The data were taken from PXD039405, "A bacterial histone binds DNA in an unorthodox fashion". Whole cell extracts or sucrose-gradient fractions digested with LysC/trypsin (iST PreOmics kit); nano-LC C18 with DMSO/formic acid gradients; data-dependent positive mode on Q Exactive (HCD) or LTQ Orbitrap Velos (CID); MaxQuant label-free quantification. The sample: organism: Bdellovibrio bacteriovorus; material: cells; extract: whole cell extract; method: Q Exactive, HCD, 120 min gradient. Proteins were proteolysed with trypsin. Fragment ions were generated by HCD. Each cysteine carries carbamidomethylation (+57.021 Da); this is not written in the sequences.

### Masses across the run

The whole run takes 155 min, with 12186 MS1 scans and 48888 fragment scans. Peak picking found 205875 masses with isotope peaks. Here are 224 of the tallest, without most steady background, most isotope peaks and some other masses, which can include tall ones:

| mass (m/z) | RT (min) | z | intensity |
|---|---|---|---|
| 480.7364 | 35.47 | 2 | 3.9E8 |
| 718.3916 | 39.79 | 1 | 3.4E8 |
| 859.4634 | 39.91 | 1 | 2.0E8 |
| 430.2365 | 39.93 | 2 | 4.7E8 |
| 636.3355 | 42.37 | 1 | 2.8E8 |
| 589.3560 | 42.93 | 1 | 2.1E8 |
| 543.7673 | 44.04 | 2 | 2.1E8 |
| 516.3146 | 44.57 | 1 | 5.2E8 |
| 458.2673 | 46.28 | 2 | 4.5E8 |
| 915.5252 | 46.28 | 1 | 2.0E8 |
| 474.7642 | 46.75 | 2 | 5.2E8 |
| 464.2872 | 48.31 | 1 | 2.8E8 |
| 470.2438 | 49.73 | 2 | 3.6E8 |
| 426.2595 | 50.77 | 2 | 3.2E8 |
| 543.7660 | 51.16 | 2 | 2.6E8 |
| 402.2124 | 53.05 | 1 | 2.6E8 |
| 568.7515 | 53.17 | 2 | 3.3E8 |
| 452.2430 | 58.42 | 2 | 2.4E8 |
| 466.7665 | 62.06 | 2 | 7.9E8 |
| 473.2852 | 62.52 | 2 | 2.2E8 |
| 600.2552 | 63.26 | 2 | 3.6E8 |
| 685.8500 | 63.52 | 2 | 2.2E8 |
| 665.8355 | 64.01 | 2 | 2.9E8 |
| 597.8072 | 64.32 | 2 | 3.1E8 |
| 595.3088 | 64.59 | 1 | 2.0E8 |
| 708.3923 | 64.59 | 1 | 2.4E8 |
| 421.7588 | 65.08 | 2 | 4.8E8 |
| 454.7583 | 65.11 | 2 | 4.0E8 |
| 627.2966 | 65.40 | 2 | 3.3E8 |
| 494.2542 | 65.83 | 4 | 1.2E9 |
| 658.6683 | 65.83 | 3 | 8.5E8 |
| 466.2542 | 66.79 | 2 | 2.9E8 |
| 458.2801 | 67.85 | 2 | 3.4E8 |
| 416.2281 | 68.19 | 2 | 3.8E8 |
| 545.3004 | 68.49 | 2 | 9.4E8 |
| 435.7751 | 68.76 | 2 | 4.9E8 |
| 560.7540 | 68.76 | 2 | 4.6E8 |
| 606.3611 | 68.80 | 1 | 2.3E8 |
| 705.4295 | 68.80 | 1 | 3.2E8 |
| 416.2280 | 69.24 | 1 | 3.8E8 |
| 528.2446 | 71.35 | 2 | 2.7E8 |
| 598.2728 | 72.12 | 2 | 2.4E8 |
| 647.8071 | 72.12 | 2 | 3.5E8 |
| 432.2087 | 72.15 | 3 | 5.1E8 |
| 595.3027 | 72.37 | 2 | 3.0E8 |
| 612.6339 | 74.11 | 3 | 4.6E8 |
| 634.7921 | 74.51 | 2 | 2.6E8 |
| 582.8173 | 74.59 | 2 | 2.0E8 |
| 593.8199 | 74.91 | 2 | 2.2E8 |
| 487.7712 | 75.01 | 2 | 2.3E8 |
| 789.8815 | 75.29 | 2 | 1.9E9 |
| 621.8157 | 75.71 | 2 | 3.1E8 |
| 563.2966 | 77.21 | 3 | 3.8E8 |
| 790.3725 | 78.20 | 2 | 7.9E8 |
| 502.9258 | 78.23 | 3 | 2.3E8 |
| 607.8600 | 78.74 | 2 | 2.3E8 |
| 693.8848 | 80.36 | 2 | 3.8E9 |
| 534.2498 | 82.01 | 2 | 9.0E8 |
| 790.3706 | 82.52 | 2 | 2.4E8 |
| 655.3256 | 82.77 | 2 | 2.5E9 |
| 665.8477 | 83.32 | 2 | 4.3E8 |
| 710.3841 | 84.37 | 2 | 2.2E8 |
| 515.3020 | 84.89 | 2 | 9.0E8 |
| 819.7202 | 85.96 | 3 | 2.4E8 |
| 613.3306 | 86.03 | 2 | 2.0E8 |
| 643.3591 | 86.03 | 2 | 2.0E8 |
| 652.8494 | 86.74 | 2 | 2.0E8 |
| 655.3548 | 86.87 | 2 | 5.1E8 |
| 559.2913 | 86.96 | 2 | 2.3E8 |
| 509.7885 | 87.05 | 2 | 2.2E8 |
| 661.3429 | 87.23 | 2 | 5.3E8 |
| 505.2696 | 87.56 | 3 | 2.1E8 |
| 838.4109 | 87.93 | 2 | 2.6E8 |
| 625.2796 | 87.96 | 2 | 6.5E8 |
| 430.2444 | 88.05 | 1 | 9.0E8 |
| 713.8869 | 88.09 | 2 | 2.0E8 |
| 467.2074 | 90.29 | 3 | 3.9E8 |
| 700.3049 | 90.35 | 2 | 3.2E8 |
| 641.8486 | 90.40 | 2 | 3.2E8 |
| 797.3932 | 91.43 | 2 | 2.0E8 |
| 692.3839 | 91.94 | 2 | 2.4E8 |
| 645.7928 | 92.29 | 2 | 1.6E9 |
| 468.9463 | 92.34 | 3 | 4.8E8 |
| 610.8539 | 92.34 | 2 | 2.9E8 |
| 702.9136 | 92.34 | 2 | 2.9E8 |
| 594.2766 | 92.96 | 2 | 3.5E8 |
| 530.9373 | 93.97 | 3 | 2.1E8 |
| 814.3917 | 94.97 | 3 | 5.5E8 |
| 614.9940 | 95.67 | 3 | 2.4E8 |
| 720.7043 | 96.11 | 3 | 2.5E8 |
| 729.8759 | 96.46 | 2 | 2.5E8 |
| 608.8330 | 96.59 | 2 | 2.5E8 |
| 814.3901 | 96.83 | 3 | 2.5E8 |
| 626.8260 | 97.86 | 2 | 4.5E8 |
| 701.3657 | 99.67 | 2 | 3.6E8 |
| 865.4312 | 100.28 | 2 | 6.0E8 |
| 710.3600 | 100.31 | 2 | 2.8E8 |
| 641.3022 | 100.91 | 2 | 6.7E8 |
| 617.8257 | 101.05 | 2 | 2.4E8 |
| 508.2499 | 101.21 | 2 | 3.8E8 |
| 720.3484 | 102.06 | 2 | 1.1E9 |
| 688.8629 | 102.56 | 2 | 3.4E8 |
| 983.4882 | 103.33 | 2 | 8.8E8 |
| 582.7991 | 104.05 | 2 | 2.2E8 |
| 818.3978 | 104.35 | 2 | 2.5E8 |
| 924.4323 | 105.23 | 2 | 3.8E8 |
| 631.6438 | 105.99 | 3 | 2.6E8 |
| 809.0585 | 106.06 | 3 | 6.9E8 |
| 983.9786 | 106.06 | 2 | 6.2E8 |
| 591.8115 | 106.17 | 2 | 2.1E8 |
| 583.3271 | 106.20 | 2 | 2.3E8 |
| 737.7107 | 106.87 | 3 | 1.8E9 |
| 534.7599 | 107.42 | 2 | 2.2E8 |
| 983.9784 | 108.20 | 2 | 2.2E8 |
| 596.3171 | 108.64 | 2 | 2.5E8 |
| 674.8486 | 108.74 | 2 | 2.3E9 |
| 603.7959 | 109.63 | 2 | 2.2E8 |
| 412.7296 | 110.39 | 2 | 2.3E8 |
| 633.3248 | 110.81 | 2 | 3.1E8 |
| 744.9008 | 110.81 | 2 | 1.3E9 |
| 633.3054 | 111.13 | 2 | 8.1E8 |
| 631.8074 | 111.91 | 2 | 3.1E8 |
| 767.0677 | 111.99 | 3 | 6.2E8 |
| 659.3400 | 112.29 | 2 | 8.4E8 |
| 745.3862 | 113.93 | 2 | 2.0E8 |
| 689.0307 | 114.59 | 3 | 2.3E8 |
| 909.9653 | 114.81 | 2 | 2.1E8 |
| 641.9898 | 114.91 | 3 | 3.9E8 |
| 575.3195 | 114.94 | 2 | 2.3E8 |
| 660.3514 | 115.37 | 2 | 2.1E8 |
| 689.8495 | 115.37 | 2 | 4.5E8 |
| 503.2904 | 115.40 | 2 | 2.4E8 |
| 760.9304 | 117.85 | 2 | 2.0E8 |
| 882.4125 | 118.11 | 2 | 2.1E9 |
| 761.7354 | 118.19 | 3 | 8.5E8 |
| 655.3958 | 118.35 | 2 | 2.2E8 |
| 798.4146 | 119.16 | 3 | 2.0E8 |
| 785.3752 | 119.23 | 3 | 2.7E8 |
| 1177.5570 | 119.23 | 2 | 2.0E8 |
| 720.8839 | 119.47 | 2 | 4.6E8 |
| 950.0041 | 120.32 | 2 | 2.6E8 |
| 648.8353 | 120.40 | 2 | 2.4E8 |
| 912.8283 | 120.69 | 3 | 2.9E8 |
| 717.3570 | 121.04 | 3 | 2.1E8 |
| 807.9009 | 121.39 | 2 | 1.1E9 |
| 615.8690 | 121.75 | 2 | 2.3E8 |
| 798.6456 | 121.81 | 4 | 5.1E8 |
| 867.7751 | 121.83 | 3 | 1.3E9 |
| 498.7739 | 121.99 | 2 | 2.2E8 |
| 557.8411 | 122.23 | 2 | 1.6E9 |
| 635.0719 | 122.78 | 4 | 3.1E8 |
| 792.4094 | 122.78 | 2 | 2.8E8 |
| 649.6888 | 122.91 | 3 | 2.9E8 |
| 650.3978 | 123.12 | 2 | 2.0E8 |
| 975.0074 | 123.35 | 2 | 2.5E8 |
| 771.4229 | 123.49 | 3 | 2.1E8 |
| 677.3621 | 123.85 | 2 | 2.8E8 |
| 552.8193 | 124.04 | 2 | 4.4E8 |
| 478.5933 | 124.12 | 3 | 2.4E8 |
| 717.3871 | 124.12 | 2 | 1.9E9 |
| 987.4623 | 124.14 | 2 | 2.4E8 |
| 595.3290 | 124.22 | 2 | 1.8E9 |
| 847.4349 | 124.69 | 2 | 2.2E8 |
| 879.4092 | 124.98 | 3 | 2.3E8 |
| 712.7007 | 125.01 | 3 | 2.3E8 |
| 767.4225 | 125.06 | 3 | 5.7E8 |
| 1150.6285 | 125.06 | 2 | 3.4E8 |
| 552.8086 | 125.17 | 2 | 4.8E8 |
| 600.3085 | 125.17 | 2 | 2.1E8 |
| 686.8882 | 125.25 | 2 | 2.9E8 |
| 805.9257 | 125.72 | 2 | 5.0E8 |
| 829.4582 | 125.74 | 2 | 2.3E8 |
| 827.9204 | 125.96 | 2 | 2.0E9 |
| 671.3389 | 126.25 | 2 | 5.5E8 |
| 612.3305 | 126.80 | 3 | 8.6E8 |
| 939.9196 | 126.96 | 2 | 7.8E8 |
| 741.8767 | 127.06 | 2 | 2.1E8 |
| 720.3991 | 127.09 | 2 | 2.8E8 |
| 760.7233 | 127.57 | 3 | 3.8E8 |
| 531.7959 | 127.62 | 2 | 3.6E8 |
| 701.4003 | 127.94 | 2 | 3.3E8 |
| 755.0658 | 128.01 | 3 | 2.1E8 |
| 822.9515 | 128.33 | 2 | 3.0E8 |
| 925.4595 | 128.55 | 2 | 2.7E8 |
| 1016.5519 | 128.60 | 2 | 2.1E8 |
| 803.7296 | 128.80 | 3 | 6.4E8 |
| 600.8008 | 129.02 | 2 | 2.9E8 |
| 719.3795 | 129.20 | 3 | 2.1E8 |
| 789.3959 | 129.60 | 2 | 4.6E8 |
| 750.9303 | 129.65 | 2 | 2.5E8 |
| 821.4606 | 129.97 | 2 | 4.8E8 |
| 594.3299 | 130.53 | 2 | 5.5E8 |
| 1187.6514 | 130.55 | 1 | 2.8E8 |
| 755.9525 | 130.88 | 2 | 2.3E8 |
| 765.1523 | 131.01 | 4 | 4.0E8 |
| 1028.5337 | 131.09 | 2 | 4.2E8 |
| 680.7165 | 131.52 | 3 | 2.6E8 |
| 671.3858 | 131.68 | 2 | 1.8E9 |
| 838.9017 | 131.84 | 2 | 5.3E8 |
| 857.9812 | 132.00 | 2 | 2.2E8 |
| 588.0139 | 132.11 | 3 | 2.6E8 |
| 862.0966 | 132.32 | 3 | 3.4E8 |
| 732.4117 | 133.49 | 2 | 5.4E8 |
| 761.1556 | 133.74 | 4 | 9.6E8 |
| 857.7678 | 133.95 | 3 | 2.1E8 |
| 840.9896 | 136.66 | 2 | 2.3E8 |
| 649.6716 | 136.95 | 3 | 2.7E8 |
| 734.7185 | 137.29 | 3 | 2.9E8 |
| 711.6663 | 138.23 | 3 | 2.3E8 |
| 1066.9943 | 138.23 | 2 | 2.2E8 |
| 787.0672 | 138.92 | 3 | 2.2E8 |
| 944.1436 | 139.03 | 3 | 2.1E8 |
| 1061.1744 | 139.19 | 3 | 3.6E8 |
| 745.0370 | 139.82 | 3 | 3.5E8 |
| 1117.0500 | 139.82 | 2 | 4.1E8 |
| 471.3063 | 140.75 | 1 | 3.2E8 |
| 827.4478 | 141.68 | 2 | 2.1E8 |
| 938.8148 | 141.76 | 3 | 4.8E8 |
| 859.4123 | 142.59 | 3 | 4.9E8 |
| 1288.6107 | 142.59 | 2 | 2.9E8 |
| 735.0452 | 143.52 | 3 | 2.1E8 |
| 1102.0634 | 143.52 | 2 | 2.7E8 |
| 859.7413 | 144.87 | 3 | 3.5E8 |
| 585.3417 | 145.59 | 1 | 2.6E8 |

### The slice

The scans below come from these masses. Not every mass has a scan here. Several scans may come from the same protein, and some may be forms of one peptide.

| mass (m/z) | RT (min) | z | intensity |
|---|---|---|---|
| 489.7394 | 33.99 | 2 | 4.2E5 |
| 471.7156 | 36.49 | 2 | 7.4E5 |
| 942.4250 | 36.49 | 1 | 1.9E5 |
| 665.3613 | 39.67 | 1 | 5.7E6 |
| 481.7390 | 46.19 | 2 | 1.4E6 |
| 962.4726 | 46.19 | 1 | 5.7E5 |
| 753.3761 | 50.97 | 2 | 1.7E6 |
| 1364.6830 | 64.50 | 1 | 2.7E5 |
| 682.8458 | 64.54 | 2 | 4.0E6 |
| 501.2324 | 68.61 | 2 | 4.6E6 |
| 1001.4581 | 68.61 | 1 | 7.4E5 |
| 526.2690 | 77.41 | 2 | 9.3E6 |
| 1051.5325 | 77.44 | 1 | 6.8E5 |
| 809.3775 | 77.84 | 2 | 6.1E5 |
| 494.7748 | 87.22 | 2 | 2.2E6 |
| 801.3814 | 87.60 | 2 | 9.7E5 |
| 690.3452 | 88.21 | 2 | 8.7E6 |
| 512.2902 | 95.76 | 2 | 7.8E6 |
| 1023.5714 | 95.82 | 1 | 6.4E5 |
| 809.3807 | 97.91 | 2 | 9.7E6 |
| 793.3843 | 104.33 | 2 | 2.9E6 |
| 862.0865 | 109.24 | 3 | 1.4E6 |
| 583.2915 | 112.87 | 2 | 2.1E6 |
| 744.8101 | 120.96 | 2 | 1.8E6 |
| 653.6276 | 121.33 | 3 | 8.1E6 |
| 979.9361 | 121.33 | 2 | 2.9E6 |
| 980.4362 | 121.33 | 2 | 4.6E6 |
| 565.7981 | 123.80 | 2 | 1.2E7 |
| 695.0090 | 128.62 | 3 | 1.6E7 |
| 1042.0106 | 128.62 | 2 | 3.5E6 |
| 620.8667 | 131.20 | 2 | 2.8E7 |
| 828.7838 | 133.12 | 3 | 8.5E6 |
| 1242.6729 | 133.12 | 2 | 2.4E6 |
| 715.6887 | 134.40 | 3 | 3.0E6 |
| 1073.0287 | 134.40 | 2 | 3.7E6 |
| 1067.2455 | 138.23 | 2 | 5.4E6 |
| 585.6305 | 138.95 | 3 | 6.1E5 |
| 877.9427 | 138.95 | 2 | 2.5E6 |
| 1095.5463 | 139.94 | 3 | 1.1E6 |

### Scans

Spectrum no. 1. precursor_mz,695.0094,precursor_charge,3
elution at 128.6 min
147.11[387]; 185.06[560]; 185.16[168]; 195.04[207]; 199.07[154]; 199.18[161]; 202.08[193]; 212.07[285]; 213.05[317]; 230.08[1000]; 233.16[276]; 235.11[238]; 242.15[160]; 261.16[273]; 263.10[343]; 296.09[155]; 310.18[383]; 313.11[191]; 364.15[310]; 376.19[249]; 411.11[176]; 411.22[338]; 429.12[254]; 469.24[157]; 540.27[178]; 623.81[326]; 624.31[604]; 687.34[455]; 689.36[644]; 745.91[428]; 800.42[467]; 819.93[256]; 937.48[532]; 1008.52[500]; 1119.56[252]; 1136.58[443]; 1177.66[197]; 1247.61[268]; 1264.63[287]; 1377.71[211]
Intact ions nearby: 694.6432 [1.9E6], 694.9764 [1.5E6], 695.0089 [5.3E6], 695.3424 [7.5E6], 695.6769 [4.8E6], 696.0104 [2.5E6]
Proposed peptides:
1. DNTDFLLQQAHLFETYK (0.99)
From: Adventurous gliding motility protein U (agmU, Q6MMZ1)
Fragment matches: 147.11 (y1), 310.18 (y2), 411.22 (y3), 540.27 (y4), 687.34 (y5), 800.42 (y6), 937.48 (y7), 469.24 (y7 2+), 1008.52 (y8), 1136.58 (y9), 1264.63 (y10), 1377.71 (y11), 689.36 (y11 2+), 745.91 (y12 2+), 230.08 (b2), 1119.56 (y9-NH3), 1247.61 (y10-NH3), 623.81 (y10-H2O 2+), 624.31 (y10-NH3 2+), 212.07 (b2-H2O), 213.05 (b2-NH3), 313.11 (b3-H2O), 429.12 (b4-NH3), 202.08 (a2), 233.16 (int. FL-CO), 235.11 (int. DF-CO), 242.15 (int. LQ), 261.16 (int. FL), 263.10 (int. DF), 364.15 (int. TDF), 376.19 (int. DFL)

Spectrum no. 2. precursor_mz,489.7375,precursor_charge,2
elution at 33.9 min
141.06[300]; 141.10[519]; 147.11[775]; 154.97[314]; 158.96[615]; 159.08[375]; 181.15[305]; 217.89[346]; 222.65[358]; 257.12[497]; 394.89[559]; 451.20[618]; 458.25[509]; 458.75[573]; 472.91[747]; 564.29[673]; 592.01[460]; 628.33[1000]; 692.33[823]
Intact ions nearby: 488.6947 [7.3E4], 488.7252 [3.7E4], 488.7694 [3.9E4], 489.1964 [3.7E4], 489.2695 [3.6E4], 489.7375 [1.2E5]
Proposed peptides:
1. ASQQLEM(ox)R (0.99)
From: Adventurous gliding motility protein U (agmU, Q6MMZ1)
Fragment matches: 451.20 (y3), 564.29 (y4), 692.33 (y5), 159.08 (b2), 141.06 (b2-H2O)

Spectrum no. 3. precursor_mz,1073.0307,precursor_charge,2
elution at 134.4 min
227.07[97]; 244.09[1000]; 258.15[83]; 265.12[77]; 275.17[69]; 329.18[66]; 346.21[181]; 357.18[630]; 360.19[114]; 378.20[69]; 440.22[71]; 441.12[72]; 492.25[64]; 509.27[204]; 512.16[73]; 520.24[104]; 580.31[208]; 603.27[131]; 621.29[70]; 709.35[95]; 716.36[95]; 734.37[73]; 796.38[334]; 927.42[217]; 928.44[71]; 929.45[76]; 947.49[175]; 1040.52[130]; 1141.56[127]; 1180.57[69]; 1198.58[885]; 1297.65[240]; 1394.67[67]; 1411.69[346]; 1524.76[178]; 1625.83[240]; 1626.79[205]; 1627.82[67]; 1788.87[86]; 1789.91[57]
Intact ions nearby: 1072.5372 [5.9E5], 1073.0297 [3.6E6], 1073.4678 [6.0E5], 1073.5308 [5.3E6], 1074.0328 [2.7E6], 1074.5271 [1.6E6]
Proposed peptides:
1. DQLYTLNVGTLMSEAYAQK (0.99)
From: Adventurous gliding motility protein U (agmU, Q6MMZ1)
Fragment matches: 275.17 (y2), 346.21 (y3), 509.27 (y4), 580.31 (y5), 709.35 (y6), 796.38 (y7), 927.42 (y8), 1040.52 (y9), 1141.56 (y10), 1198.58 (y11), 1297.65 (y12), 1411.69 (y13), 1524.76 (y14), 1625.83 (y15), 1788.87 (y16), 244.09 (b2), 357.18 (b3), 520.24 (b4), 621.29 (b5), 734.37 (b6), 947.49 (b8), 258.15 (y2-NH3), 492.25 (y4-NH3), 1180.57 (y11-H2O), 1394.67 (y13-NH3), 227.07 (b2-NH3), 603.27 (b5-H2O), 716.36 (b6-H2O), 329.18 (a3), 265.12 (int. YT), 360.19 (int. LYT-H2O), 378.20 (int. LYT)

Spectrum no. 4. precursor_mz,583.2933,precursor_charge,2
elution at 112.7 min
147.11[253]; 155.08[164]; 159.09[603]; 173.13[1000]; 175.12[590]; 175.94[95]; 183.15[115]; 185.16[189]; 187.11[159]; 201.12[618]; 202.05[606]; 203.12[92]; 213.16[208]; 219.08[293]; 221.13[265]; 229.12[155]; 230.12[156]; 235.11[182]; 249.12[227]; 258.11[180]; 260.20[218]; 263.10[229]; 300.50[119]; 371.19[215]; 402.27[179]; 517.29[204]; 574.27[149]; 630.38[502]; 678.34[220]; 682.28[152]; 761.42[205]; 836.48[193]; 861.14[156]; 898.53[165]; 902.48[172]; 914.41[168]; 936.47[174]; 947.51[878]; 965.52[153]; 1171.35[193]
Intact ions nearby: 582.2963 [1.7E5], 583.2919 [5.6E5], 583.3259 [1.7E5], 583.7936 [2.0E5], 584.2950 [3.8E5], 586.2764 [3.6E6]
Proposed peptides:
1. AM(ox)WMIDAALK (0.99)
From: Adventurous gliding motility protein U (agmU, Q6MMZ1)
Fragment matches: 147.11 (y1), 260.20 (y2), 402.27 (y4), 517.29 (y5), 630.38 (y6), 761.42 (y7), 947.51 (y8), 219.08 (b2), 155.08 (b2-CH4SO), 371.19 (int. IDAA), 159.09 (immonium W)

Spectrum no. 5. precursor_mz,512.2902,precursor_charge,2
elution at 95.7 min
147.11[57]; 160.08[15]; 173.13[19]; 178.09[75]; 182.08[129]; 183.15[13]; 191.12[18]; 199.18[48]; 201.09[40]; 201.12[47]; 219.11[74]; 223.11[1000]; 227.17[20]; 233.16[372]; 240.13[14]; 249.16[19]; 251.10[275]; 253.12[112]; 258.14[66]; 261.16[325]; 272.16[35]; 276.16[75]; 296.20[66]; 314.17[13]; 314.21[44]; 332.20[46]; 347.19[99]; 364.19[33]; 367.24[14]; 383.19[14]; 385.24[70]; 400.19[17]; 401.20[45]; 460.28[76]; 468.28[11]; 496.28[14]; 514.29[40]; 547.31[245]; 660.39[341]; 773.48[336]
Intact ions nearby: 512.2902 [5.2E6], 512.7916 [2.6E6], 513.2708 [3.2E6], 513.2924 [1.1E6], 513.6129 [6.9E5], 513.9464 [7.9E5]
Proposed peptides:
1. SYILSLAEK (0.99)
From: UTP--glucose-1-phosphate uridylyltransferase (galF, Q6MGZ2)
Fragment matches: 147.11 (y1), 276.16 (y2), 347.19 (y3), 460.28 (y4), 547.31 (y5), 660.39 (y6), 773.48 (y7), 251.10 (b2), 364.19 (b3), 258.14 (y2-H2O), 223.11 (a2), 173.13 (int. LS-CO), 199.18 (int. IL-CO), 201.09 (int. AE), 201.12 (int. LS), 227.17 (int. IL), 272.16 (int. SLA), 296.20 (int. ILS-H2O), 314.17 (int. LAE), 314.21 (int. ILS), 385.24 (int. LSLA), 401.20 (int. SLAE)

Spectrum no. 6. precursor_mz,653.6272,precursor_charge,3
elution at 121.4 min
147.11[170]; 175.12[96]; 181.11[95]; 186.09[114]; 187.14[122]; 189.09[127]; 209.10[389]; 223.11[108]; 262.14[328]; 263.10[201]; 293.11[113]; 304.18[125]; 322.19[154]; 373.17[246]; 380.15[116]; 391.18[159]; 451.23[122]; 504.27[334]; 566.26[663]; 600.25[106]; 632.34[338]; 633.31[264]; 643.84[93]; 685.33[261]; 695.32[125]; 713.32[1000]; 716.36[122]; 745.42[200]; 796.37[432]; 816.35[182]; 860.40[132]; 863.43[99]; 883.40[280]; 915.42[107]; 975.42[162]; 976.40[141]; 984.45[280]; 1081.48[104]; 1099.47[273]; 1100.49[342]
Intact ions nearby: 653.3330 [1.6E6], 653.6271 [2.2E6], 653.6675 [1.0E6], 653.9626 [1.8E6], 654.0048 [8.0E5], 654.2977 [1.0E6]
Proposed peptides:
1. HAIEDFFDTSYELEDK (0.99)
From: UTP--glucose-1-phosphate uridylyltransferase (galF, Q6MGZ2)
Fragment matches: 147.11 (y1), 262.14 (y2), 391.18 (y3), 504.27 (y4), 633.31 (y5), 796.37 (y6), 883.40 (y7), 984.45 (y8), 1099.47 (y9), 209.10 (b2), 322.19 (b3), 451.23 (b4), 566.26 (b5), 713.32 (b6), 860.40 (b7), 975.42 (b8), 373.17 (y3-H2O), 1081.48 (y9-H2O), 304.18 (b3-H2O), 695.32 (b6-H2O), 181.11 (a2), 685.33 (a6), 189.09 (int. TS), 263.10 (int. DF), 293.11 (int. YE), 380.15 (int. SYE)

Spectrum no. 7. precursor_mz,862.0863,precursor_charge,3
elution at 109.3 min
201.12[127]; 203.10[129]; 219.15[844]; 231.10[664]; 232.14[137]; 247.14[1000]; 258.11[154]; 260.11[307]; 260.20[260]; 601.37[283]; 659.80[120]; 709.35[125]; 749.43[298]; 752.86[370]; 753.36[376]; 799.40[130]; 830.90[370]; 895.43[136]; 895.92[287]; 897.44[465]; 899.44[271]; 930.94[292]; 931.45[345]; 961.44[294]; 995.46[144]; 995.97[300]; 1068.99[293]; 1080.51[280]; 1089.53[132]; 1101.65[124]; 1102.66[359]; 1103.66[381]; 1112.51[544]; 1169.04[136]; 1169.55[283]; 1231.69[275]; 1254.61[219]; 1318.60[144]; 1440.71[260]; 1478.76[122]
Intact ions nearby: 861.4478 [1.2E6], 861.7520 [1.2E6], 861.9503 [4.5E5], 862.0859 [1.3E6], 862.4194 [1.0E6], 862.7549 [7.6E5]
Proposed peptides: not identified

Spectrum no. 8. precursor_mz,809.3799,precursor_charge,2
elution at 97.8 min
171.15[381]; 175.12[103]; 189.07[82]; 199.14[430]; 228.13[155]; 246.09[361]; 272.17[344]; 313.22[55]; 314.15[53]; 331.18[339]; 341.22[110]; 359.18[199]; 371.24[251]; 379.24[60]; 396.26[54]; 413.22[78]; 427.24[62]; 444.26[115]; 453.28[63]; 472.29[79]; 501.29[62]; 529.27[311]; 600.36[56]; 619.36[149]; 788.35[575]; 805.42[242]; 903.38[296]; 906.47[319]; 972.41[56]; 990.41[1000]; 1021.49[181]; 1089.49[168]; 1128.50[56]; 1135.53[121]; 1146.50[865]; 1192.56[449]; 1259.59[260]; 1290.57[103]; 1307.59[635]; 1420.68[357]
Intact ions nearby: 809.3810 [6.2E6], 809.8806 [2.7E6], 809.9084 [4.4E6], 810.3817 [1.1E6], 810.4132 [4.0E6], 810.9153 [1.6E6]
Proposed peptides: no reliable match
A peptide near this m/z would explain some peaks: VVIDGNDTGEFTPVR/2 at m/z 809.91, with 175.12 (y1), 199.14 (b2), 371.24 (y3), 472.29 (y4), 619.36 (y5), 805.42 (y7), 906.47 (y8), 1021.49 (y9), 1135.53 (y10), 1192.56 (y11), 1307.59 (y12), 1420.68 (y13)

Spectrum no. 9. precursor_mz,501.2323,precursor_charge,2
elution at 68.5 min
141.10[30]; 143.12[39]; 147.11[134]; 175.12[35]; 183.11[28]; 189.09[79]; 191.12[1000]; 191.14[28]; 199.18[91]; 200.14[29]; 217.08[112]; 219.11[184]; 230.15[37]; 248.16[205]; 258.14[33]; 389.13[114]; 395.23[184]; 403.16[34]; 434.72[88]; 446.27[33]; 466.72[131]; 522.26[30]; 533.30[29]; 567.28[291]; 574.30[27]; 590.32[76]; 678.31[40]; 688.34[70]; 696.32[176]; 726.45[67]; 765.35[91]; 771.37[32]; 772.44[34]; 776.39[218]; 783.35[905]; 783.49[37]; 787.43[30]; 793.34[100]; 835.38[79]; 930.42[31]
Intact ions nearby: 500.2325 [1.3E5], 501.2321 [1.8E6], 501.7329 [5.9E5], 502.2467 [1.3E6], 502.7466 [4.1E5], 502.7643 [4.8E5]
Proposed peptides:
1. AFSEGDFTK (0.99)
From: Adventurous gliding motility protein U (agmU, Q6MMZ1)
Fragment matches: 147.11 (y1), 248.16 (y2), 395.23 (y3), 567.28 (y5), 696.32 (y6), 783.35 (y7), 930.42 (y8), 219.11 (b2), 230.15 (y2-H2O), 678.31 (y6-H2O), 765.35 (y7-H2O), 191.12 (a2), 189.09 (int. SE-CO), 217.08 (int. SE), 389.13 (int. SEGD)

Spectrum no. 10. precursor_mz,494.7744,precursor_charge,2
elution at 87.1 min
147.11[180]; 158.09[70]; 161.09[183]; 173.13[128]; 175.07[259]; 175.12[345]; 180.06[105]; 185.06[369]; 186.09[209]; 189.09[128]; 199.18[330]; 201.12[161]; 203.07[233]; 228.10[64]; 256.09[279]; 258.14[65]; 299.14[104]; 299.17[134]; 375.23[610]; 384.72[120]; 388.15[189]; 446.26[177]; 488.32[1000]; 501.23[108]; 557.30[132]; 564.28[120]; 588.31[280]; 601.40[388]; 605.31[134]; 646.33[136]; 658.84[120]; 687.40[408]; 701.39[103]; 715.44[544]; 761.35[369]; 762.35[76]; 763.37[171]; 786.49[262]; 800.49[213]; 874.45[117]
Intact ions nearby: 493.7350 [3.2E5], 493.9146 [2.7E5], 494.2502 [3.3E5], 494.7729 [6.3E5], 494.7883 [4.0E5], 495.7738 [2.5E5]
Proposed peptides:
1. DSANIISIR (0.99)
From: UTP--glucose-1-phosphate uridylyltransferase (galF, Q6MGZ2)
Fragment matches: 175.12 (y1), 375.23 (y3), 488.32 (y4), 601.40 (y5), 715.44 (y6), 786.49 (y7), 203.07 (b2), 388.15 (b4), 501.23 (b5), 158.09 (y1-NH3), 185.06 (b2-H2O), 256.09 (b3-H2O), 175.07 (a2), 173.13 (int. IS-CO), 186.09 (int. AN), 201.12 (int. IS), 299.17 (int. ANI)

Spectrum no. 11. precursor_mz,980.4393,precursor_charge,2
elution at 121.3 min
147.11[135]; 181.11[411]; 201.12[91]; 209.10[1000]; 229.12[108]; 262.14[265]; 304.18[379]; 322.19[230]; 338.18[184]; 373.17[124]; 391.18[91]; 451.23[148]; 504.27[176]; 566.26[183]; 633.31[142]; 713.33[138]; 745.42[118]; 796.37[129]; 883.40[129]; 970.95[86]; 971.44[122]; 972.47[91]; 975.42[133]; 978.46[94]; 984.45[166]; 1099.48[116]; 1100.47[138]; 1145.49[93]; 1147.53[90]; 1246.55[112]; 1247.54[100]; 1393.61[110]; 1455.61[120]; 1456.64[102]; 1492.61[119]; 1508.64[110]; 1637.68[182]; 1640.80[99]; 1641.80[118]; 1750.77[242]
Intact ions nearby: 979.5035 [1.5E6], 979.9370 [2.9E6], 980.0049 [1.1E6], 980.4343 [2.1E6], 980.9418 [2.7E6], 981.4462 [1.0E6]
Proposed peptides:
1. HAIEDFFDTSYELEDK with an M+1 precursor (0.99)
From: UTP--glucose-1-phosphate uridylyltransferase (galF, Q6MGZ2)
Fragment matches: 147.11 (y1), 262.14 (y2), 391.18 (y3), 504.27 (y4), 633.31 (y5), 796.37 (y6), 883.40 (y7), 984.45 (y8), 1099.48 (y9), 1246.55 (y10), 1393.61 (y11), 1508.64 (y12), 1637.68 (y13), 1750.77 (y14), 209.10 (b2), 322.19 (b3), 451.23 (b4), 566.26 (b5), 713.33 (b6), 975.42 (b8), 1455.61 (b12), 373.17 (y3-H2O), 304.18 (b3-H2O), 1145.49 (b10-H2O), 181.11 (a2), 970.95 (p-H2O 2+), 971.44 (p-H2O 2+ isotope), 1100.47 (y9 isotope)

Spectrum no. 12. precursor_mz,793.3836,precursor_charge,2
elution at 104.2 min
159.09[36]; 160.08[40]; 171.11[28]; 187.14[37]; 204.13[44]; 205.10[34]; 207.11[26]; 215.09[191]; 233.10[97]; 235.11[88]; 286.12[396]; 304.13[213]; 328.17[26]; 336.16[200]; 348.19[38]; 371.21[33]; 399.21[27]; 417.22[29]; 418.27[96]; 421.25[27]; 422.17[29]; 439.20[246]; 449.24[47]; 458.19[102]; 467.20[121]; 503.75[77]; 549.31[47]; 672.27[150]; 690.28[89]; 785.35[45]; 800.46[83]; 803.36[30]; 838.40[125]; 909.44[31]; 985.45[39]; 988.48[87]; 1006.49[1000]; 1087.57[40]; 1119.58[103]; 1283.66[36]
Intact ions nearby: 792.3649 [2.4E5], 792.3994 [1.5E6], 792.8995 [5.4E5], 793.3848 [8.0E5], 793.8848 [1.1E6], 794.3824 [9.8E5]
Proposed peptides:
1. MTAYLPASSDMTIGK (0.99)
From: Adventurous gliding motility protein U (agmU, Q6MMZ1)
Fragment matches: 204.13 (y2), 418.27 (y4), 549.31 (y5), 838.40 (y8), 909.44 (y9), 1006.49 (y10), 503.75 (y10 2+), 1119.58 (y11), 233.10 (b2), 304.13 (b3), 467.20 (b4), 988.48 (y10-H2O), 215.09 (b2-H2O), 286.12 (b3-H2O), 205.10 (a2), 439.20 (a4), 171.11 (int. IG), 207.11 (int. AY-CO), 235.11 (int. AY), 336.16 (int. TAY), 348.19 (int. AYL), 449.24 (int. TAYL), 458.19 (int. PASSD)

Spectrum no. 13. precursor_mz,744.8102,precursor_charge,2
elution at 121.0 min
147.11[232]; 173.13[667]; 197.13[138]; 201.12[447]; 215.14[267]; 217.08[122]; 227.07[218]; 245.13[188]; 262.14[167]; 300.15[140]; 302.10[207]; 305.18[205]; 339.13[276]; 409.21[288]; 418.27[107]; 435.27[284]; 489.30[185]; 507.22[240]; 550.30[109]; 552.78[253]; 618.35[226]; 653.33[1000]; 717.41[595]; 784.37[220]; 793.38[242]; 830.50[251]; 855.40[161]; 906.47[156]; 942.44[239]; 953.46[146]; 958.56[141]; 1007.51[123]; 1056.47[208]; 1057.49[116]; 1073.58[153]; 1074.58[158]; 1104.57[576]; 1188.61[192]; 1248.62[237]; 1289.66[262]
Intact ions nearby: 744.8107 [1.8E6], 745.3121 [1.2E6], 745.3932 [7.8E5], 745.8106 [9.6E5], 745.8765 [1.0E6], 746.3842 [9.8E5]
Proposed peptides:
1. EDGMNSAMPFFDK (0.99)
From: Adventurous gliding motility protein U (agmU, Q6MMZ1)
Fragment matches: 147.11 (y1), 262.14 (y2), 409.21 (y3), 653.33 (y5), 784.37 (y6), 855.40 (y7), 942.44 (y8), 1056.47 (y9), 302.10 (b3), 227.07 (b2-H2O), 217.08 (a2), 507.22 (int. PFFD)

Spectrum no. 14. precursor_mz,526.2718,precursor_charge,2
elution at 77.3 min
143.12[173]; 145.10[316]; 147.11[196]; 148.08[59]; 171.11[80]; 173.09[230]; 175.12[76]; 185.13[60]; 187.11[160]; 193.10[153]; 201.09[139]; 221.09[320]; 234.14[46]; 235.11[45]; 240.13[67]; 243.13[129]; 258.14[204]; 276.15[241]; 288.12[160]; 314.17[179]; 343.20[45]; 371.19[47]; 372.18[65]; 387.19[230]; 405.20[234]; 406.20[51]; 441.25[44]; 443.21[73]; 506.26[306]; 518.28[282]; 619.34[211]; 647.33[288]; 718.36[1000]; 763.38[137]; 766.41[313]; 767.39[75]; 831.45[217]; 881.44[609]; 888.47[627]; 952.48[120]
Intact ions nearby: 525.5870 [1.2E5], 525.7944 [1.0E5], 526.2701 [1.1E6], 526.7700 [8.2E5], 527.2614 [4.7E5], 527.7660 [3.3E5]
Proposed peptides:
1. YGIAEIEEK (0.90)
From: UTP--glucose-1-phosphate uridylyltransferase (galF, Q6MGZ2)
Fragment matches: 147.11 (y1), 276.15 (y2), 405.20 (y3), 518.28 (y4), 718.36 (y6), 831.45 (y7), 888.47 (y8), 221.09 (b2), 258.14 (y2-H2O), 387.19 (y3-H2O), 193.10 (a2), 143.12 (int. GI-CO), 171.11 (int. GI), 173.09 (int. AE-CO), 185.13 (int. IA), 201.09 (int. AE), 243.13 (int. EI), 314.17 (int. IAE), 371.19 (int. GIAE), 372.18 (int. EIE), 443.21 (int. AEIE)

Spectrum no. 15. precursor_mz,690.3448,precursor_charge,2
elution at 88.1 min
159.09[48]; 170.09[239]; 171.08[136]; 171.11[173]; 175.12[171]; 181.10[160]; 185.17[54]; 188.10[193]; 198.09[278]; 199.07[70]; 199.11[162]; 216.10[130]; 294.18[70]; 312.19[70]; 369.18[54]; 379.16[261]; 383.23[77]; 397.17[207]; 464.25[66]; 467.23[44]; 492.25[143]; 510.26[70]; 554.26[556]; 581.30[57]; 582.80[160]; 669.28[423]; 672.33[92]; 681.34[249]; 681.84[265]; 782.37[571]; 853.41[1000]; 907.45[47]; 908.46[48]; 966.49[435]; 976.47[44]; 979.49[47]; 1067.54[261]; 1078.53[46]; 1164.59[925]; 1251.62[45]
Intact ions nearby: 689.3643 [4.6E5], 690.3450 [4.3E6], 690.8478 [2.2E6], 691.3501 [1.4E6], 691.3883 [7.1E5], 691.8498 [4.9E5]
Proposed peptides:
1. QSPTLALDSYER (0.99)
From: Adventurous gliding motility protein U (agmU, Q6MMZ1)
Fragment matches: 175.12 (y1), 467.23 (y3), 554.26 (y4), 669.28 (y5), 782.37 (y6), 853.41 (y7), 966.49 (y8), 1067.54 (y9), 1164.59 (y10), 582.80 (y10 2+), 1251.62 (y11), 216.10 (b2), 198.09 (b2-H2O), 199.07 (b2-NH3), 397.17 (b4-NH3), 510.26 (b5-NH3), 188.10 (a2), 681.34 (p-H2O 2+), 171.11 (int. PT-CO), 181.10 (int. PT-H2O), 199.11 (int. PT), 294.18 (int. PTL-H2O), 312.19 (int. PTL), 383.23 (int. PTLA), 681.84 (p-H2O 2+ isotope)

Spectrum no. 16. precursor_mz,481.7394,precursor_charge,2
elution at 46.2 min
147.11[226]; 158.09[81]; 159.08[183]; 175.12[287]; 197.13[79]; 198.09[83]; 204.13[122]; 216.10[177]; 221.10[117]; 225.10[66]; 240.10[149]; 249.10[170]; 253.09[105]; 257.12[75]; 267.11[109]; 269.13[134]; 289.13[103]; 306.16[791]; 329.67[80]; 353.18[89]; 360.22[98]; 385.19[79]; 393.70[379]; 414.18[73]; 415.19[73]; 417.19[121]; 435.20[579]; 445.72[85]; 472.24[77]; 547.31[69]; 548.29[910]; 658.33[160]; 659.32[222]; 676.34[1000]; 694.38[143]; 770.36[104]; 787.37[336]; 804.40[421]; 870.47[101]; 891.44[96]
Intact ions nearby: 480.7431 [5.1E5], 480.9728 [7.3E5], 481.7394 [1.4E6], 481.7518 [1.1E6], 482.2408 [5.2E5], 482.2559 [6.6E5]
Compared with scan 2, the neutral mass is about 16.00 Da lighter. Recurring here: that scan's b2. Moved by the same mass: scan 2's y3 to 435.20, y4 to 548.29, y5 to 676.34.
Proposed peptides:
1. ASQQLEMR (0.99)
From: Adventurous gliding motility protein U (agmU, Q6MMZ1)
Fragment matches: 175.12 (y1), 306.16 (y2), 435.20 (y3), 548.29 (y4), 676.34 (y5), 804.40 (y6), 159.08 (b2), 415.19 (b4), 158.09 (y1-NH3), 289.13 (y2-NH3), 417.19 (y3-H2O), 658.33 (y5-H2O), 659.32 (y5-NH3), 329.67 (y5-H2O 2+), 787.37 (y6-NH3), 393.70 (y6-H2O 2+), 269.13 (b3-H2O), 198.09 (int. SQ-H2O), 216.10 (int. SQ), 257.12 (int. QQ)

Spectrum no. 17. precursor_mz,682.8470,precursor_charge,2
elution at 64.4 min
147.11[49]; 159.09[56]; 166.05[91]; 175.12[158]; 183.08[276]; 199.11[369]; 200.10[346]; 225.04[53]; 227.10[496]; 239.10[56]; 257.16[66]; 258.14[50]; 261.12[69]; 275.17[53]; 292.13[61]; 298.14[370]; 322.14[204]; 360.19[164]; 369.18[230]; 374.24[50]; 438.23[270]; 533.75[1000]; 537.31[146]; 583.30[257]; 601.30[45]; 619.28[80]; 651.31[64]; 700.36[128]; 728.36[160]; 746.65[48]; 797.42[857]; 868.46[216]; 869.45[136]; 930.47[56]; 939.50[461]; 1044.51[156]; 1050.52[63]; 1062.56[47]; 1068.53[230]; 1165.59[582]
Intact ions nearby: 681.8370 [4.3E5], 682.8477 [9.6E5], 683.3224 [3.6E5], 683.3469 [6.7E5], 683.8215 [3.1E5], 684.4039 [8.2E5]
Proposed peptides:
1. AQPEAAPYVYQK (0.99)
From: Adventurous gliding motility protein U (agmU, Q6MMZ1)
Fragment matches: 147.11 (y1), 275.17 (y2), 438.23 (y3), 537.31 (y4), 700.36 (y5), 797.42 (y6), 868.46 (y7), 939.50 (y8), 1068.53 (y9), 1165.59 (y10), 583.30 (y10 2+), 200.10 (b2), 257.16 (y2-H2O), 258.14 (y2-NH3), 1050.52 (y9-H2O), 183.08 (b2-NH3), 199.11 (int. PE-CO), 227.10 (int. PE), 261.12 (int. PY), 292.13 (int. YQ), 298.14 (int. PEA), 360.19 (int. PYV), 369.18 (int. PEAA), 651.31 (int. PYVYQ)

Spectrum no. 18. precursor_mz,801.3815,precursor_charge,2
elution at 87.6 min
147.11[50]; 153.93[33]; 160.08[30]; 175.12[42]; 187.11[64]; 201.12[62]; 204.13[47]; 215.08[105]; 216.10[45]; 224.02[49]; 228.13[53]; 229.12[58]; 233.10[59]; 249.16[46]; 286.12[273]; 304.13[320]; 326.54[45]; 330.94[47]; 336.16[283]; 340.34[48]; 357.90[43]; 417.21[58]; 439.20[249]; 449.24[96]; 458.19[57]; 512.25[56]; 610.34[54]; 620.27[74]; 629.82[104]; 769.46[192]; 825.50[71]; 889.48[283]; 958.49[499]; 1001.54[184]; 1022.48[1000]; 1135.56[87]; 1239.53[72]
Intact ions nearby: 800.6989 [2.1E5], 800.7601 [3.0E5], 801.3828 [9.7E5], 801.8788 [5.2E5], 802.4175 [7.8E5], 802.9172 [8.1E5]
Against scan 12, this peptide measures about 16.00 Da heavier. Shared peaks include scan 12's b2, b3 and y2. Moved by the same mass: that scan's y10 to 1022.48, y11 to 1135.56.
Proposed peptides:
1. MTAYLPASSDM(ox)TIGK (0.90)
From: Adventurous gliding motility protein U (agmU, Q6MMZ1)
Fragment matches: 147.11 (y1), 204.13 (y2), 1022.48 (y10), 1135.56 (y11), 233.10 (b2), 304.13 (b3), 187.11 (y2-NH3), 958.49 (y10-CH4SO), 215.08 (b2-H2O), 286.12 (b3-H2O), 336.16 (int. TAY), 449.24 (int. TAYL), 458.19 (int. PASSD)

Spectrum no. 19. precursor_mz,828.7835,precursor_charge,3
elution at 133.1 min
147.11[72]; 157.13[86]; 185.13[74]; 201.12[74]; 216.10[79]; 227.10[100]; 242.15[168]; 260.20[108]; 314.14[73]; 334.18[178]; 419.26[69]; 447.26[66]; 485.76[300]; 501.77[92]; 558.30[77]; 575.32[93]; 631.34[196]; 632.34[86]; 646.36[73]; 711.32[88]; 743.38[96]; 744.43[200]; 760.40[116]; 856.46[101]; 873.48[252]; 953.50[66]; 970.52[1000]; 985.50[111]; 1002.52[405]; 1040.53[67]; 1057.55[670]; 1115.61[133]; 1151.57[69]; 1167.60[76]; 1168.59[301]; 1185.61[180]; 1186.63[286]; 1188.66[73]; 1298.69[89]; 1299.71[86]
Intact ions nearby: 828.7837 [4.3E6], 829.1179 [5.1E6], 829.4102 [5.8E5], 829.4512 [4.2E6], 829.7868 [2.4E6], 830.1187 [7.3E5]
Proposed peptides:
1. LGYLQANIELALQSPELNQELK (0.99)
From: UTP--glucose-1-phosphate uridylyltransferase (galF, Q6MGZ2)
Fragment matches: 147.11 (y1), 260.20 (y2), 631.34 (y5), 744.43 (y6), 970.52 (y8), 485.76 (y8 2+), 1057.55 (y9), 1185.61 (y10), 1298.69 (y11), 334.18 (b3), 447.26 (b4), 575.32 (b5), 760.40 (b7), 873.48 (b8), 1002.52 (b9), 1115.61 (b10), 953.50 (y8-NH3), 1040.53 (y9-NH3), 1167.60 (y10-H2O), 1168.59 (y10-NH3), 743.38 (b7-NH3), 856.46 (b8-NH3), 985.50 (b9-NH3), 419.26 (a4), 157.13 (int. LA-CO), 185.13 (int. LA), 216.10 (int. QS), 227.10 (int. PE), 242.15 (int. LQ), 314.14 (int. SPE)

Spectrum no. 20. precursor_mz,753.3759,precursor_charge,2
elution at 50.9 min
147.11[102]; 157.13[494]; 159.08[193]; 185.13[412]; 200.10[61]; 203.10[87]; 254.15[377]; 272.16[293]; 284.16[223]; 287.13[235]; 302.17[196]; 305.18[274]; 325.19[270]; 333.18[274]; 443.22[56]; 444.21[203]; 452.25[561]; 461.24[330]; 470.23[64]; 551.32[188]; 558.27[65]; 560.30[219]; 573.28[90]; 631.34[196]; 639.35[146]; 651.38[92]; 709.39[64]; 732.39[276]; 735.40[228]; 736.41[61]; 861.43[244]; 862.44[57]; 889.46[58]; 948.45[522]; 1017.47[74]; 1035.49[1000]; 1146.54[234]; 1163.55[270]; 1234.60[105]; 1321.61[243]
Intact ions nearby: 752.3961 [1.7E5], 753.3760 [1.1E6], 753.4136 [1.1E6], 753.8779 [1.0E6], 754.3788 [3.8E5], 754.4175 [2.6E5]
Proposed peptides:
1. IASTETGNLTENQK (0.65)
From: Methyl-accepting chemotaxis protein signaling domain protein (LMANV2_670039, A0AAQ1P2W1, Leptospira interrogans), if the peptide is right
Fragment matches: 147.11 (y1), 732.39 (y6), 1234.60 (y11), 1321.61 (y12), 185.13 (b2), 272.16 (b3), 443.22 (y8-H2O 2+), 558.27 (y10-H2O 2+), 254.15 (b3-H2O), 157.13 (a2)

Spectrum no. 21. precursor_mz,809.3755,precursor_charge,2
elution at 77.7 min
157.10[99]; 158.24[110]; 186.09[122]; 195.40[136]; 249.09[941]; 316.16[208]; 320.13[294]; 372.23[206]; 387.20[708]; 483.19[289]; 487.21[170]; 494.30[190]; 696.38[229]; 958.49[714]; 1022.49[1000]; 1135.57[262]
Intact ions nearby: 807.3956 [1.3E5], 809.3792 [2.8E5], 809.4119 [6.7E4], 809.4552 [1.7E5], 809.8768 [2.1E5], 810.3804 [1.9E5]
Relative to scan 18, this peptide measures about 15.99 Da heavier. Recurring here: that scan's y10 and y11. Shifted by that mass: scan 18's b2 to 249.09, b3 to 320.13.
Proposed peptides:
1. M(ox)TAYLPASSDM(ox)TIGK (0.90)
From: Adventurous gliding motility protein U (agmU, Q6MMZ1)
Fragment matches: 1022.49 (y10), 1135.57 (y11), 249.09 (b2), 320.13 (b3), 483.19 (b4), 958.49 (y10-CH4SO)

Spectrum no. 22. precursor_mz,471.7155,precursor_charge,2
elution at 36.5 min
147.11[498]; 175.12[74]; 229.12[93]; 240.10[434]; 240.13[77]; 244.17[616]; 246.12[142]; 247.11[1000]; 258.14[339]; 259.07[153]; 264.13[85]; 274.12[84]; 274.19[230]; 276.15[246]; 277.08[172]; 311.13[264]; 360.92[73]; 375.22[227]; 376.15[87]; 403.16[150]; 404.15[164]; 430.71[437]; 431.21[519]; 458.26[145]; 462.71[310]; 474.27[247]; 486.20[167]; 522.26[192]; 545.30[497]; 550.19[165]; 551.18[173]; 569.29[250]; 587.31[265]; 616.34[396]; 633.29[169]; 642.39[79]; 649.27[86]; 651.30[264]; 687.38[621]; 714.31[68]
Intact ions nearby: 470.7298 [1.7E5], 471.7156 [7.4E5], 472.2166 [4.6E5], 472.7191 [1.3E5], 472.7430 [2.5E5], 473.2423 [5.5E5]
Proposed peptides:
1. QYEM(ox)VEK (0.99)
From: Adventurous gliding motility protein U (agmU, Q6MMZ1)
Fragment matches: 147.11 (y1), 276.15 (y2), 375.22 (y3), 522.26 (y4), 651.30 (y5), 258.14 (y2-H2O), 458.26 (y4-CH4SO), 633.29 (y5-H2O), 274.12 (b2-H2O), 403.16 (b3-H2O), 404.15 (b3-NH3), 550.19 (b4-H2O), 551.18 (b4-NH3), 649.27 (b5-H2O), 264.13 (a2), 462.71 (p-H2O 2+), 376.15 (int. EM(ox)V)

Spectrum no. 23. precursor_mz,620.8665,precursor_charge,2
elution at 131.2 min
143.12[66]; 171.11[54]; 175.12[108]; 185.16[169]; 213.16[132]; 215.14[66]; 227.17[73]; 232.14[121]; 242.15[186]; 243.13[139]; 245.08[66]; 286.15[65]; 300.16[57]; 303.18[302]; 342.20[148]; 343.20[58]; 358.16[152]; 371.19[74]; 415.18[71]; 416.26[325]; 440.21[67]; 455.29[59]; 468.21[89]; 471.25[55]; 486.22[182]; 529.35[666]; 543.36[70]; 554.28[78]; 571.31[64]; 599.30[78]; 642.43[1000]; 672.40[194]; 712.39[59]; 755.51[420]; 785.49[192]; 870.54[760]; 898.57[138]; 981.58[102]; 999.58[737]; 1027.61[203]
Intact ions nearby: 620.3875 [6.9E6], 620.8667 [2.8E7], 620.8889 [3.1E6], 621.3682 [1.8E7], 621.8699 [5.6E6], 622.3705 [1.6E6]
Proposed peptides:
1. AGIEDIILIAGR (0.99)
From: UTP--glucose-1-phosphate uridylyltransferase (galF, Q6MGZ2)
Fragment matches: 175.12 (y1), 232.14 (y2), 303.18 (y3), 416.26 (y4), 529.35 (y5), 642.43 (y6), 755.51 (y7), 870.54 (y8), 999.58 (y9), 242.15 (b3), 371.19 (b4), 486.22 (b5), 599.30 (b6), 712.39 (b7), 286.15 (y3-NH3), 981.58 (y9-H2O), 468.21 (b5-H2O), 571.31 (a6), 143.12 (int. GI-CO), 171.11 (int. GI), 215.14 (int. IE-CO), 227.17 (int. II), 243.13 (int. IE), 245.08 (int. ED), 300.16 (int. GIE), 358.16 (int. IED), 415.18 (int. GIED), 471.25 (int. IEDI)
Likely co-fragmented peptide: VLELIEVVGLR/2 at m/z 620.39, with 213.16 (b2), 342.20 (b3), 455.29 (b4), 543.36 (y5), 672.40 (y6), 785.49 (y7), 898.57 (y8), 1027.61 (y9)

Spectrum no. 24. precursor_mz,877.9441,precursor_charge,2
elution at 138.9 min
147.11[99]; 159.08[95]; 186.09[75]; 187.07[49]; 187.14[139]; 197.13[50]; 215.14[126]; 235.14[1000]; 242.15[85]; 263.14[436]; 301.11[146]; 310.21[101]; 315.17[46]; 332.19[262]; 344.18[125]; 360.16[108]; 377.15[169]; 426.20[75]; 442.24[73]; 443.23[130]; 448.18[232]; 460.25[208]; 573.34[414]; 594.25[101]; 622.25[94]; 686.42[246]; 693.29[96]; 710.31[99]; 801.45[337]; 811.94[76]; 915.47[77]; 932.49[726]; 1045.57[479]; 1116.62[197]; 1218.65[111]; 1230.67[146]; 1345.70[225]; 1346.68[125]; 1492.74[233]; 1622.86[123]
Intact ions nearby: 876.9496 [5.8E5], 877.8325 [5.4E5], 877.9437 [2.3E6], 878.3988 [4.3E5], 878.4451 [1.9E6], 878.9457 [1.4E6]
Proposed peptides:
1. YVFDNAIMDILQNAK (0.99)
From: UTP--glucose-1-phosphate uridylyltransferase (galF, Q6MGZ2)
Fragment matches: 147.11 (y1), 332.19 (y3), 460.25 (y4), 573.34 (y5), 686.42 (y6), 801.45 (y7), 932.49 (y8), 1045.57 (y9), 1116.62 (y10), 1492.74 (y13), 263.14 (b2), 710.31 (b6), 315.17 (y3-NH3), 442.24 (y4-H2O), 443.23 (y4-NH3), 622.25 (b5-NH3), 693.29 (b6-NH3), 235.14 (a2), 186.09 (int. NA), 242.15 (int. LQ), 301.11 (int. DNA), 360.16 (int. IMD), 377.15 (int. FDN), 448.18 (int. FDNA)

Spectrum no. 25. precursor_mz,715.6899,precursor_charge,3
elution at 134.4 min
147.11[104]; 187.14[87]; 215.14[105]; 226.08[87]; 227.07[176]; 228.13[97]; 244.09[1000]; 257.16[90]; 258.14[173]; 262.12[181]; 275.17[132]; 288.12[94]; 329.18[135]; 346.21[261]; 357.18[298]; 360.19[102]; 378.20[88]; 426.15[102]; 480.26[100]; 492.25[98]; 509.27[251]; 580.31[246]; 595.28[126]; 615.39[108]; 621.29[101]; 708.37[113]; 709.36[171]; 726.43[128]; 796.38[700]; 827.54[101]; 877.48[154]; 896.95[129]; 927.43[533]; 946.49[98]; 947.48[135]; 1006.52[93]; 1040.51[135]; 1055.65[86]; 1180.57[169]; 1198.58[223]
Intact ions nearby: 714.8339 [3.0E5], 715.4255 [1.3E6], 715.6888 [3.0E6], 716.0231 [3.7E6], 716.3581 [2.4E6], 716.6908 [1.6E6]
Same neutral mass as scan 3, at another charge and at about the same time. Recurring here: that scan's y3, y4, y5, y6, y7, y8, y9 and y11.
Proposed peptides:
1. DQLYTLNVGTLMSEAYAQK (0.99)
From: Adventurous gliding motility protein U (agmU, Q6MMZ1)
Fragment matches: 147.11 (y1), 275.17 (y2), 346.21 (y3), 509.27 (y4), 580.31 (y5), 709.36 (y6), 796.38 (y7), 927.43 (y8), 1040.51 (y9), 1198.58 (y11), 244.09 (b2), 357.18 (b3), 621.29 (b5), 947.48 (b8), 257.16 (y2-H2O), 258.14 (y2-NH3), 492.25 (y4-NH3), 1180.57 (y11-H2O), 1006.52 (y18-H2O 2+), 226.08 (b2-H2O), 227.07 (b2-NH3), 329.18 (a3), 187.14 (int. TL-CO), 215.14 (int. TL), 228.13 (int. LN), 288.12 (int. SEA), 360.19 (int. LYT-H2O), 378.20 (int. LYT)

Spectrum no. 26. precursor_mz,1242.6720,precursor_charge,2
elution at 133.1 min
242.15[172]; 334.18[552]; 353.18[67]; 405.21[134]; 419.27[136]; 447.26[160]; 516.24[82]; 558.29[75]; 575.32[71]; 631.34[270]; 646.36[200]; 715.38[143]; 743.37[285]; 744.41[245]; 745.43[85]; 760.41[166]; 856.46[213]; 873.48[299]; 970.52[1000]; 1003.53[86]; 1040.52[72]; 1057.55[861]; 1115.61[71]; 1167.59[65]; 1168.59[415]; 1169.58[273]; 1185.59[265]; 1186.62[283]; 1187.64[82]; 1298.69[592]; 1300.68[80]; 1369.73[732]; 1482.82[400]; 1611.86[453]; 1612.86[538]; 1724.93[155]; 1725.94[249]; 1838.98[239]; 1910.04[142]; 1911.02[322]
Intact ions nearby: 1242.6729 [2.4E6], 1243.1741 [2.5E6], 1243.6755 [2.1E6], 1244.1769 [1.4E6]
Same neutral mass as scan 19, at another charge and at about the same time. Recurring here: scan 19's b8, b10, y5, y6, y8, y9, y10 and y11.
Proposed peptides:
1. LGYLQANIELALQSPELNQELK (0.99)
From: UTP--glucose-1-phosphate uridylyltransferase (galF, Q6MGZ2)
Fragment matches: 631.34 (y5), 744.41 (y6), 970.52 (y8), 1057.55 (y9), 1185.59 (y10), 1298.69 (y11), 1369.73 (y12), 1482.82 (y13), 1724.93 (y15), 1838.98 (y16), 1910.04 (y17), 334.18 (b3), 447.26 (b4), 575.32 (b5), 646.36 (b6), 760.41 (b7), 873.48 (b8), 1115.61 (b10), 1186.62 (b11), 1611.86 (b15), 1040.52 (y9-NH3), 1167.59 (y10-H2O), 1168.59 (y10-NH3), 558.29 (b5-NH3), 743.37 (b7-NH3), 856.46 (b8-NH3), 419.27 (a4), 242.15 (int. LQ), 405.21 (int. YLQ), 1612.86 (b15 isotope), 1725.94 (y15 isotope)

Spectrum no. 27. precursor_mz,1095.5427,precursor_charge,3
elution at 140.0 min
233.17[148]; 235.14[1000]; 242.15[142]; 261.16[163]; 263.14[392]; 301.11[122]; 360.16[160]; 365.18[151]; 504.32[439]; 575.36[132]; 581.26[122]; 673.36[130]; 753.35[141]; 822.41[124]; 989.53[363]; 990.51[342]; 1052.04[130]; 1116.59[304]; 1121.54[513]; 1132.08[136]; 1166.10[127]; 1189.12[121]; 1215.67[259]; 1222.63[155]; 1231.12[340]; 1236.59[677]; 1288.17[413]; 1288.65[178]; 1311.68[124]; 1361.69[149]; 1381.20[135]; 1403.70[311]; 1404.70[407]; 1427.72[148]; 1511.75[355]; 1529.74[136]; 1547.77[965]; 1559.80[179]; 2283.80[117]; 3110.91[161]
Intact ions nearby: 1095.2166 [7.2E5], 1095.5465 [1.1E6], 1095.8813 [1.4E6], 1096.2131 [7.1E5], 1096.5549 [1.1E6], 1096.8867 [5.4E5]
Proposed peptides:
1. YVFDNAIMDILQNAKPTLN(deam)GEIQLTDSMK with an M+1 precursor (0.85)
From: UTP--glucose-1-phosphate uridylyltransferase (galF, Q6MGZ2)
Fragment matches: 365.18 (y3), 581.26 (y5), 822.41 (y7), 1121.54 (y10), 1236.59 (y11), 1547.77 (y14), 1231.12 (y22 2+), 263.14 (b2), 1529.74 (y14-H2O), 1222.63 (b22-H2O 2+), 235.14 (a2), 242.15 (int. LQ), 301.11 (int. DNA), 360.16 (int. IMD)

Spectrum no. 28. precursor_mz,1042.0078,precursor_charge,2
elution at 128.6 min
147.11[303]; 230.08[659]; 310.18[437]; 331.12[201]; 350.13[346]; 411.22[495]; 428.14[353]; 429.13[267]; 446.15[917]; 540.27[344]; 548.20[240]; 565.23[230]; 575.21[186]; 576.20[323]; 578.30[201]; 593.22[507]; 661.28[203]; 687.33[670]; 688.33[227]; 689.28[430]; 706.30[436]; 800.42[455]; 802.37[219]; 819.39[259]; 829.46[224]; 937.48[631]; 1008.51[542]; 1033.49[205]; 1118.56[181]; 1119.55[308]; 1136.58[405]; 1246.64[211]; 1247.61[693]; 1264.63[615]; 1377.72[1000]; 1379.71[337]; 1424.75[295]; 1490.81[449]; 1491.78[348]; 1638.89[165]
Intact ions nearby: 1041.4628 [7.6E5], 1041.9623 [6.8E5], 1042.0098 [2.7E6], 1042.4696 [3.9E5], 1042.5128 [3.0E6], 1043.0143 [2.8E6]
Same neutral mass as scan 1, at another charge and at about the same time. The peaks in common include that scan's y4, y5, y6, y7, y8, y9, y10 and y11.
Proposed peptides:
1. DNTDFLLQQAHLFETYK (0.99)
From: Adventurous gliding motility protein U (agmU, Q6MMZ1)
Fragment matches: 147.11 (y1), 310.18 (y2), 411.22 (y3), 540.27 (y4), 687.33 (y5), 800.42 (y6), 937.48 (y7), 1008.51 (y8), 1136.58 (y9), 1264.63 (y10), 1377.72 (y11), 1490.81 (y12), 230.08 (b2), 331.12 (b3), 446.15 (b4), 593.22 (b5), 706.30 (b6), 819.39 (b7), 1118.56 (y9-H2O), 1119.55 (y9-NH3), 1246.64 (y10-H2O), 1247.61 (y10-NH3), 428.14 (b4-H2O), 429.13 (b4-NH3), 575.21 (b5-H2O), 576.20 (b5-NH3), 689.28 (b6-NH3), 802.37 (b7-NH3), 565.23 (a5), 1033.49 (p-NH3 2+)

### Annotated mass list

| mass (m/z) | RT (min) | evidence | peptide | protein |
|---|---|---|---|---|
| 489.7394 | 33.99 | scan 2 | ASQQLEM(ox)R | agmU |
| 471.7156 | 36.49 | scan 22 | QYEM(ox)VEK | agmU |
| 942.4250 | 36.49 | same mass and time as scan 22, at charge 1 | QYEM(ox)VEK | agmU |
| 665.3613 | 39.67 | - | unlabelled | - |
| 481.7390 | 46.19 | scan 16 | ASQQLEMR | agmU |
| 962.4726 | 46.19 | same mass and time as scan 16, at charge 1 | ASQQLEMR | agmU |
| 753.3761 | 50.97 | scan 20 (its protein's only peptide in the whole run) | IASTETGNLTENQK (uncertain) | Methyl-accepting chemotaxis protein signaling domain protein (A0AAQ1P2W1), if the peptide is right (rests on one peptide) |
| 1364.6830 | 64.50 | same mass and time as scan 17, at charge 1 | AQPEAAPYVYQK | agmU |
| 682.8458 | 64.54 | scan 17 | AQPEAAPYVYQK | agmU |
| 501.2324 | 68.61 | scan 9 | AFSEGDFTK | agmU |
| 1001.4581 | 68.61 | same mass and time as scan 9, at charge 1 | AFSEGDFTK | agmU |
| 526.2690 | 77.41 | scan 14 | YGIAEIEEK | galF |
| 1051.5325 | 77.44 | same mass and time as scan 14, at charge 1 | YGIAEIEEK | galF |
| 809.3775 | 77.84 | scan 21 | M(ox)TAYLPASSDM(ox)TIGK | agmU |
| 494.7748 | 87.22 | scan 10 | DSANIISIR | galF |
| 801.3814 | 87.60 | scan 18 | MTAYLPASSDM(ox)TIGK | agmU |
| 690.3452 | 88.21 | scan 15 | QSPTLALDSYER | agmU |
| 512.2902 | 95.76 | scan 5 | SYILSLAEK | galF |
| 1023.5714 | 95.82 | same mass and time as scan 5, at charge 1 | SYILSLAEK | galF |
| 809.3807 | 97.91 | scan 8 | unlabelled | - |
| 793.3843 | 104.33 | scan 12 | MTAYLPASSDMTIGK | agmU |
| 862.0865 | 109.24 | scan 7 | unlabelled | - |
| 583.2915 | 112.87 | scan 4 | AM(ox)WMIDAALK | agmU |
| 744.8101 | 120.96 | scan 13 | EDGMNSAMPFFDK | agmU |
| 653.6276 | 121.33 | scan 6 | HAIEDFFDTSYELEDK | galF |
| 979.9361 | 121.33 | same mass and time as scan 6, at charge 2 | HAIEDFFDTSYELEDK | galF |
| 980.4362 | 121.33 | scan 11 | HAIEDFFDTSYELEDK with an M+1 precursor | galF |
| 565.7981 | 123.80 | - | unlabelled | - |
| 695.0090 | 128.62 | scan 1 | DNTDFLLQQAHLFETYK | agmU |
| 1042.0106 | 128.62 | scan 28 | DNTDFLLQQAHLFETYK | agmU |
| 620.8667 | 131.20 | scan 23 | AGIEDIILIAGR | galF |
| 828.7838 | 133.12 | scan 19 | LGYLQANIELALQSPELNQELK | galF |
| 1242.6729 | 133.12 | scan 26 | LGYLQANIELALQSPELNQELK | galF |
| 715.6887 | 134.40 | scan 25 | DQLYTLNVGTLMSEAYAQK | agmU |
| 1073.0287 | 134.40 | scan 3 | DQLYTLNVGTLMSEAYAQK | agmU |
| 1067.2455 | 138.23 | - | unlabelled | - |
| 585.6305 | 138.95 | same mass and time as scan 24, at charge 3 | YVFDNAIMDILQNAK | galF |
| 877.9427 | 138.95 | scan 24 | YVFDNAIMDILQNAK | galF |
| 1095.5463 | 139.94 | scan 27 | YVFDNAIMDILQNAKPTLN(deam)GEIQLTDSMK with an M+1 precursor | galF |

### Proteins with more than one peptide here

- Scans 1, 2, 3, 4, 9, 12, 13, 15, 16, 17, 18, 21, 22, 25 and 28: 10 peptides of Adventurous gliding motility protein U (agmU, Q6MMZ1). These scans cover residues 967-981, 1020-1026, 1058-1079, 1086-1098, 1117-1125, 1136-1154, 1173-1201 and 1205-1212 of its 1237 residues.
- Scans 5, 6, 10, 11, 14, 19, 23, 24, 26 and 27: 8 peptides of UTP--glucose-1-phosphate uridylyltransferase (galF, Q6MGZ2). These scans cover residues 48-59, 62-77, 95-103, 173-181, 210-238 and 262-292 of its 294 residues.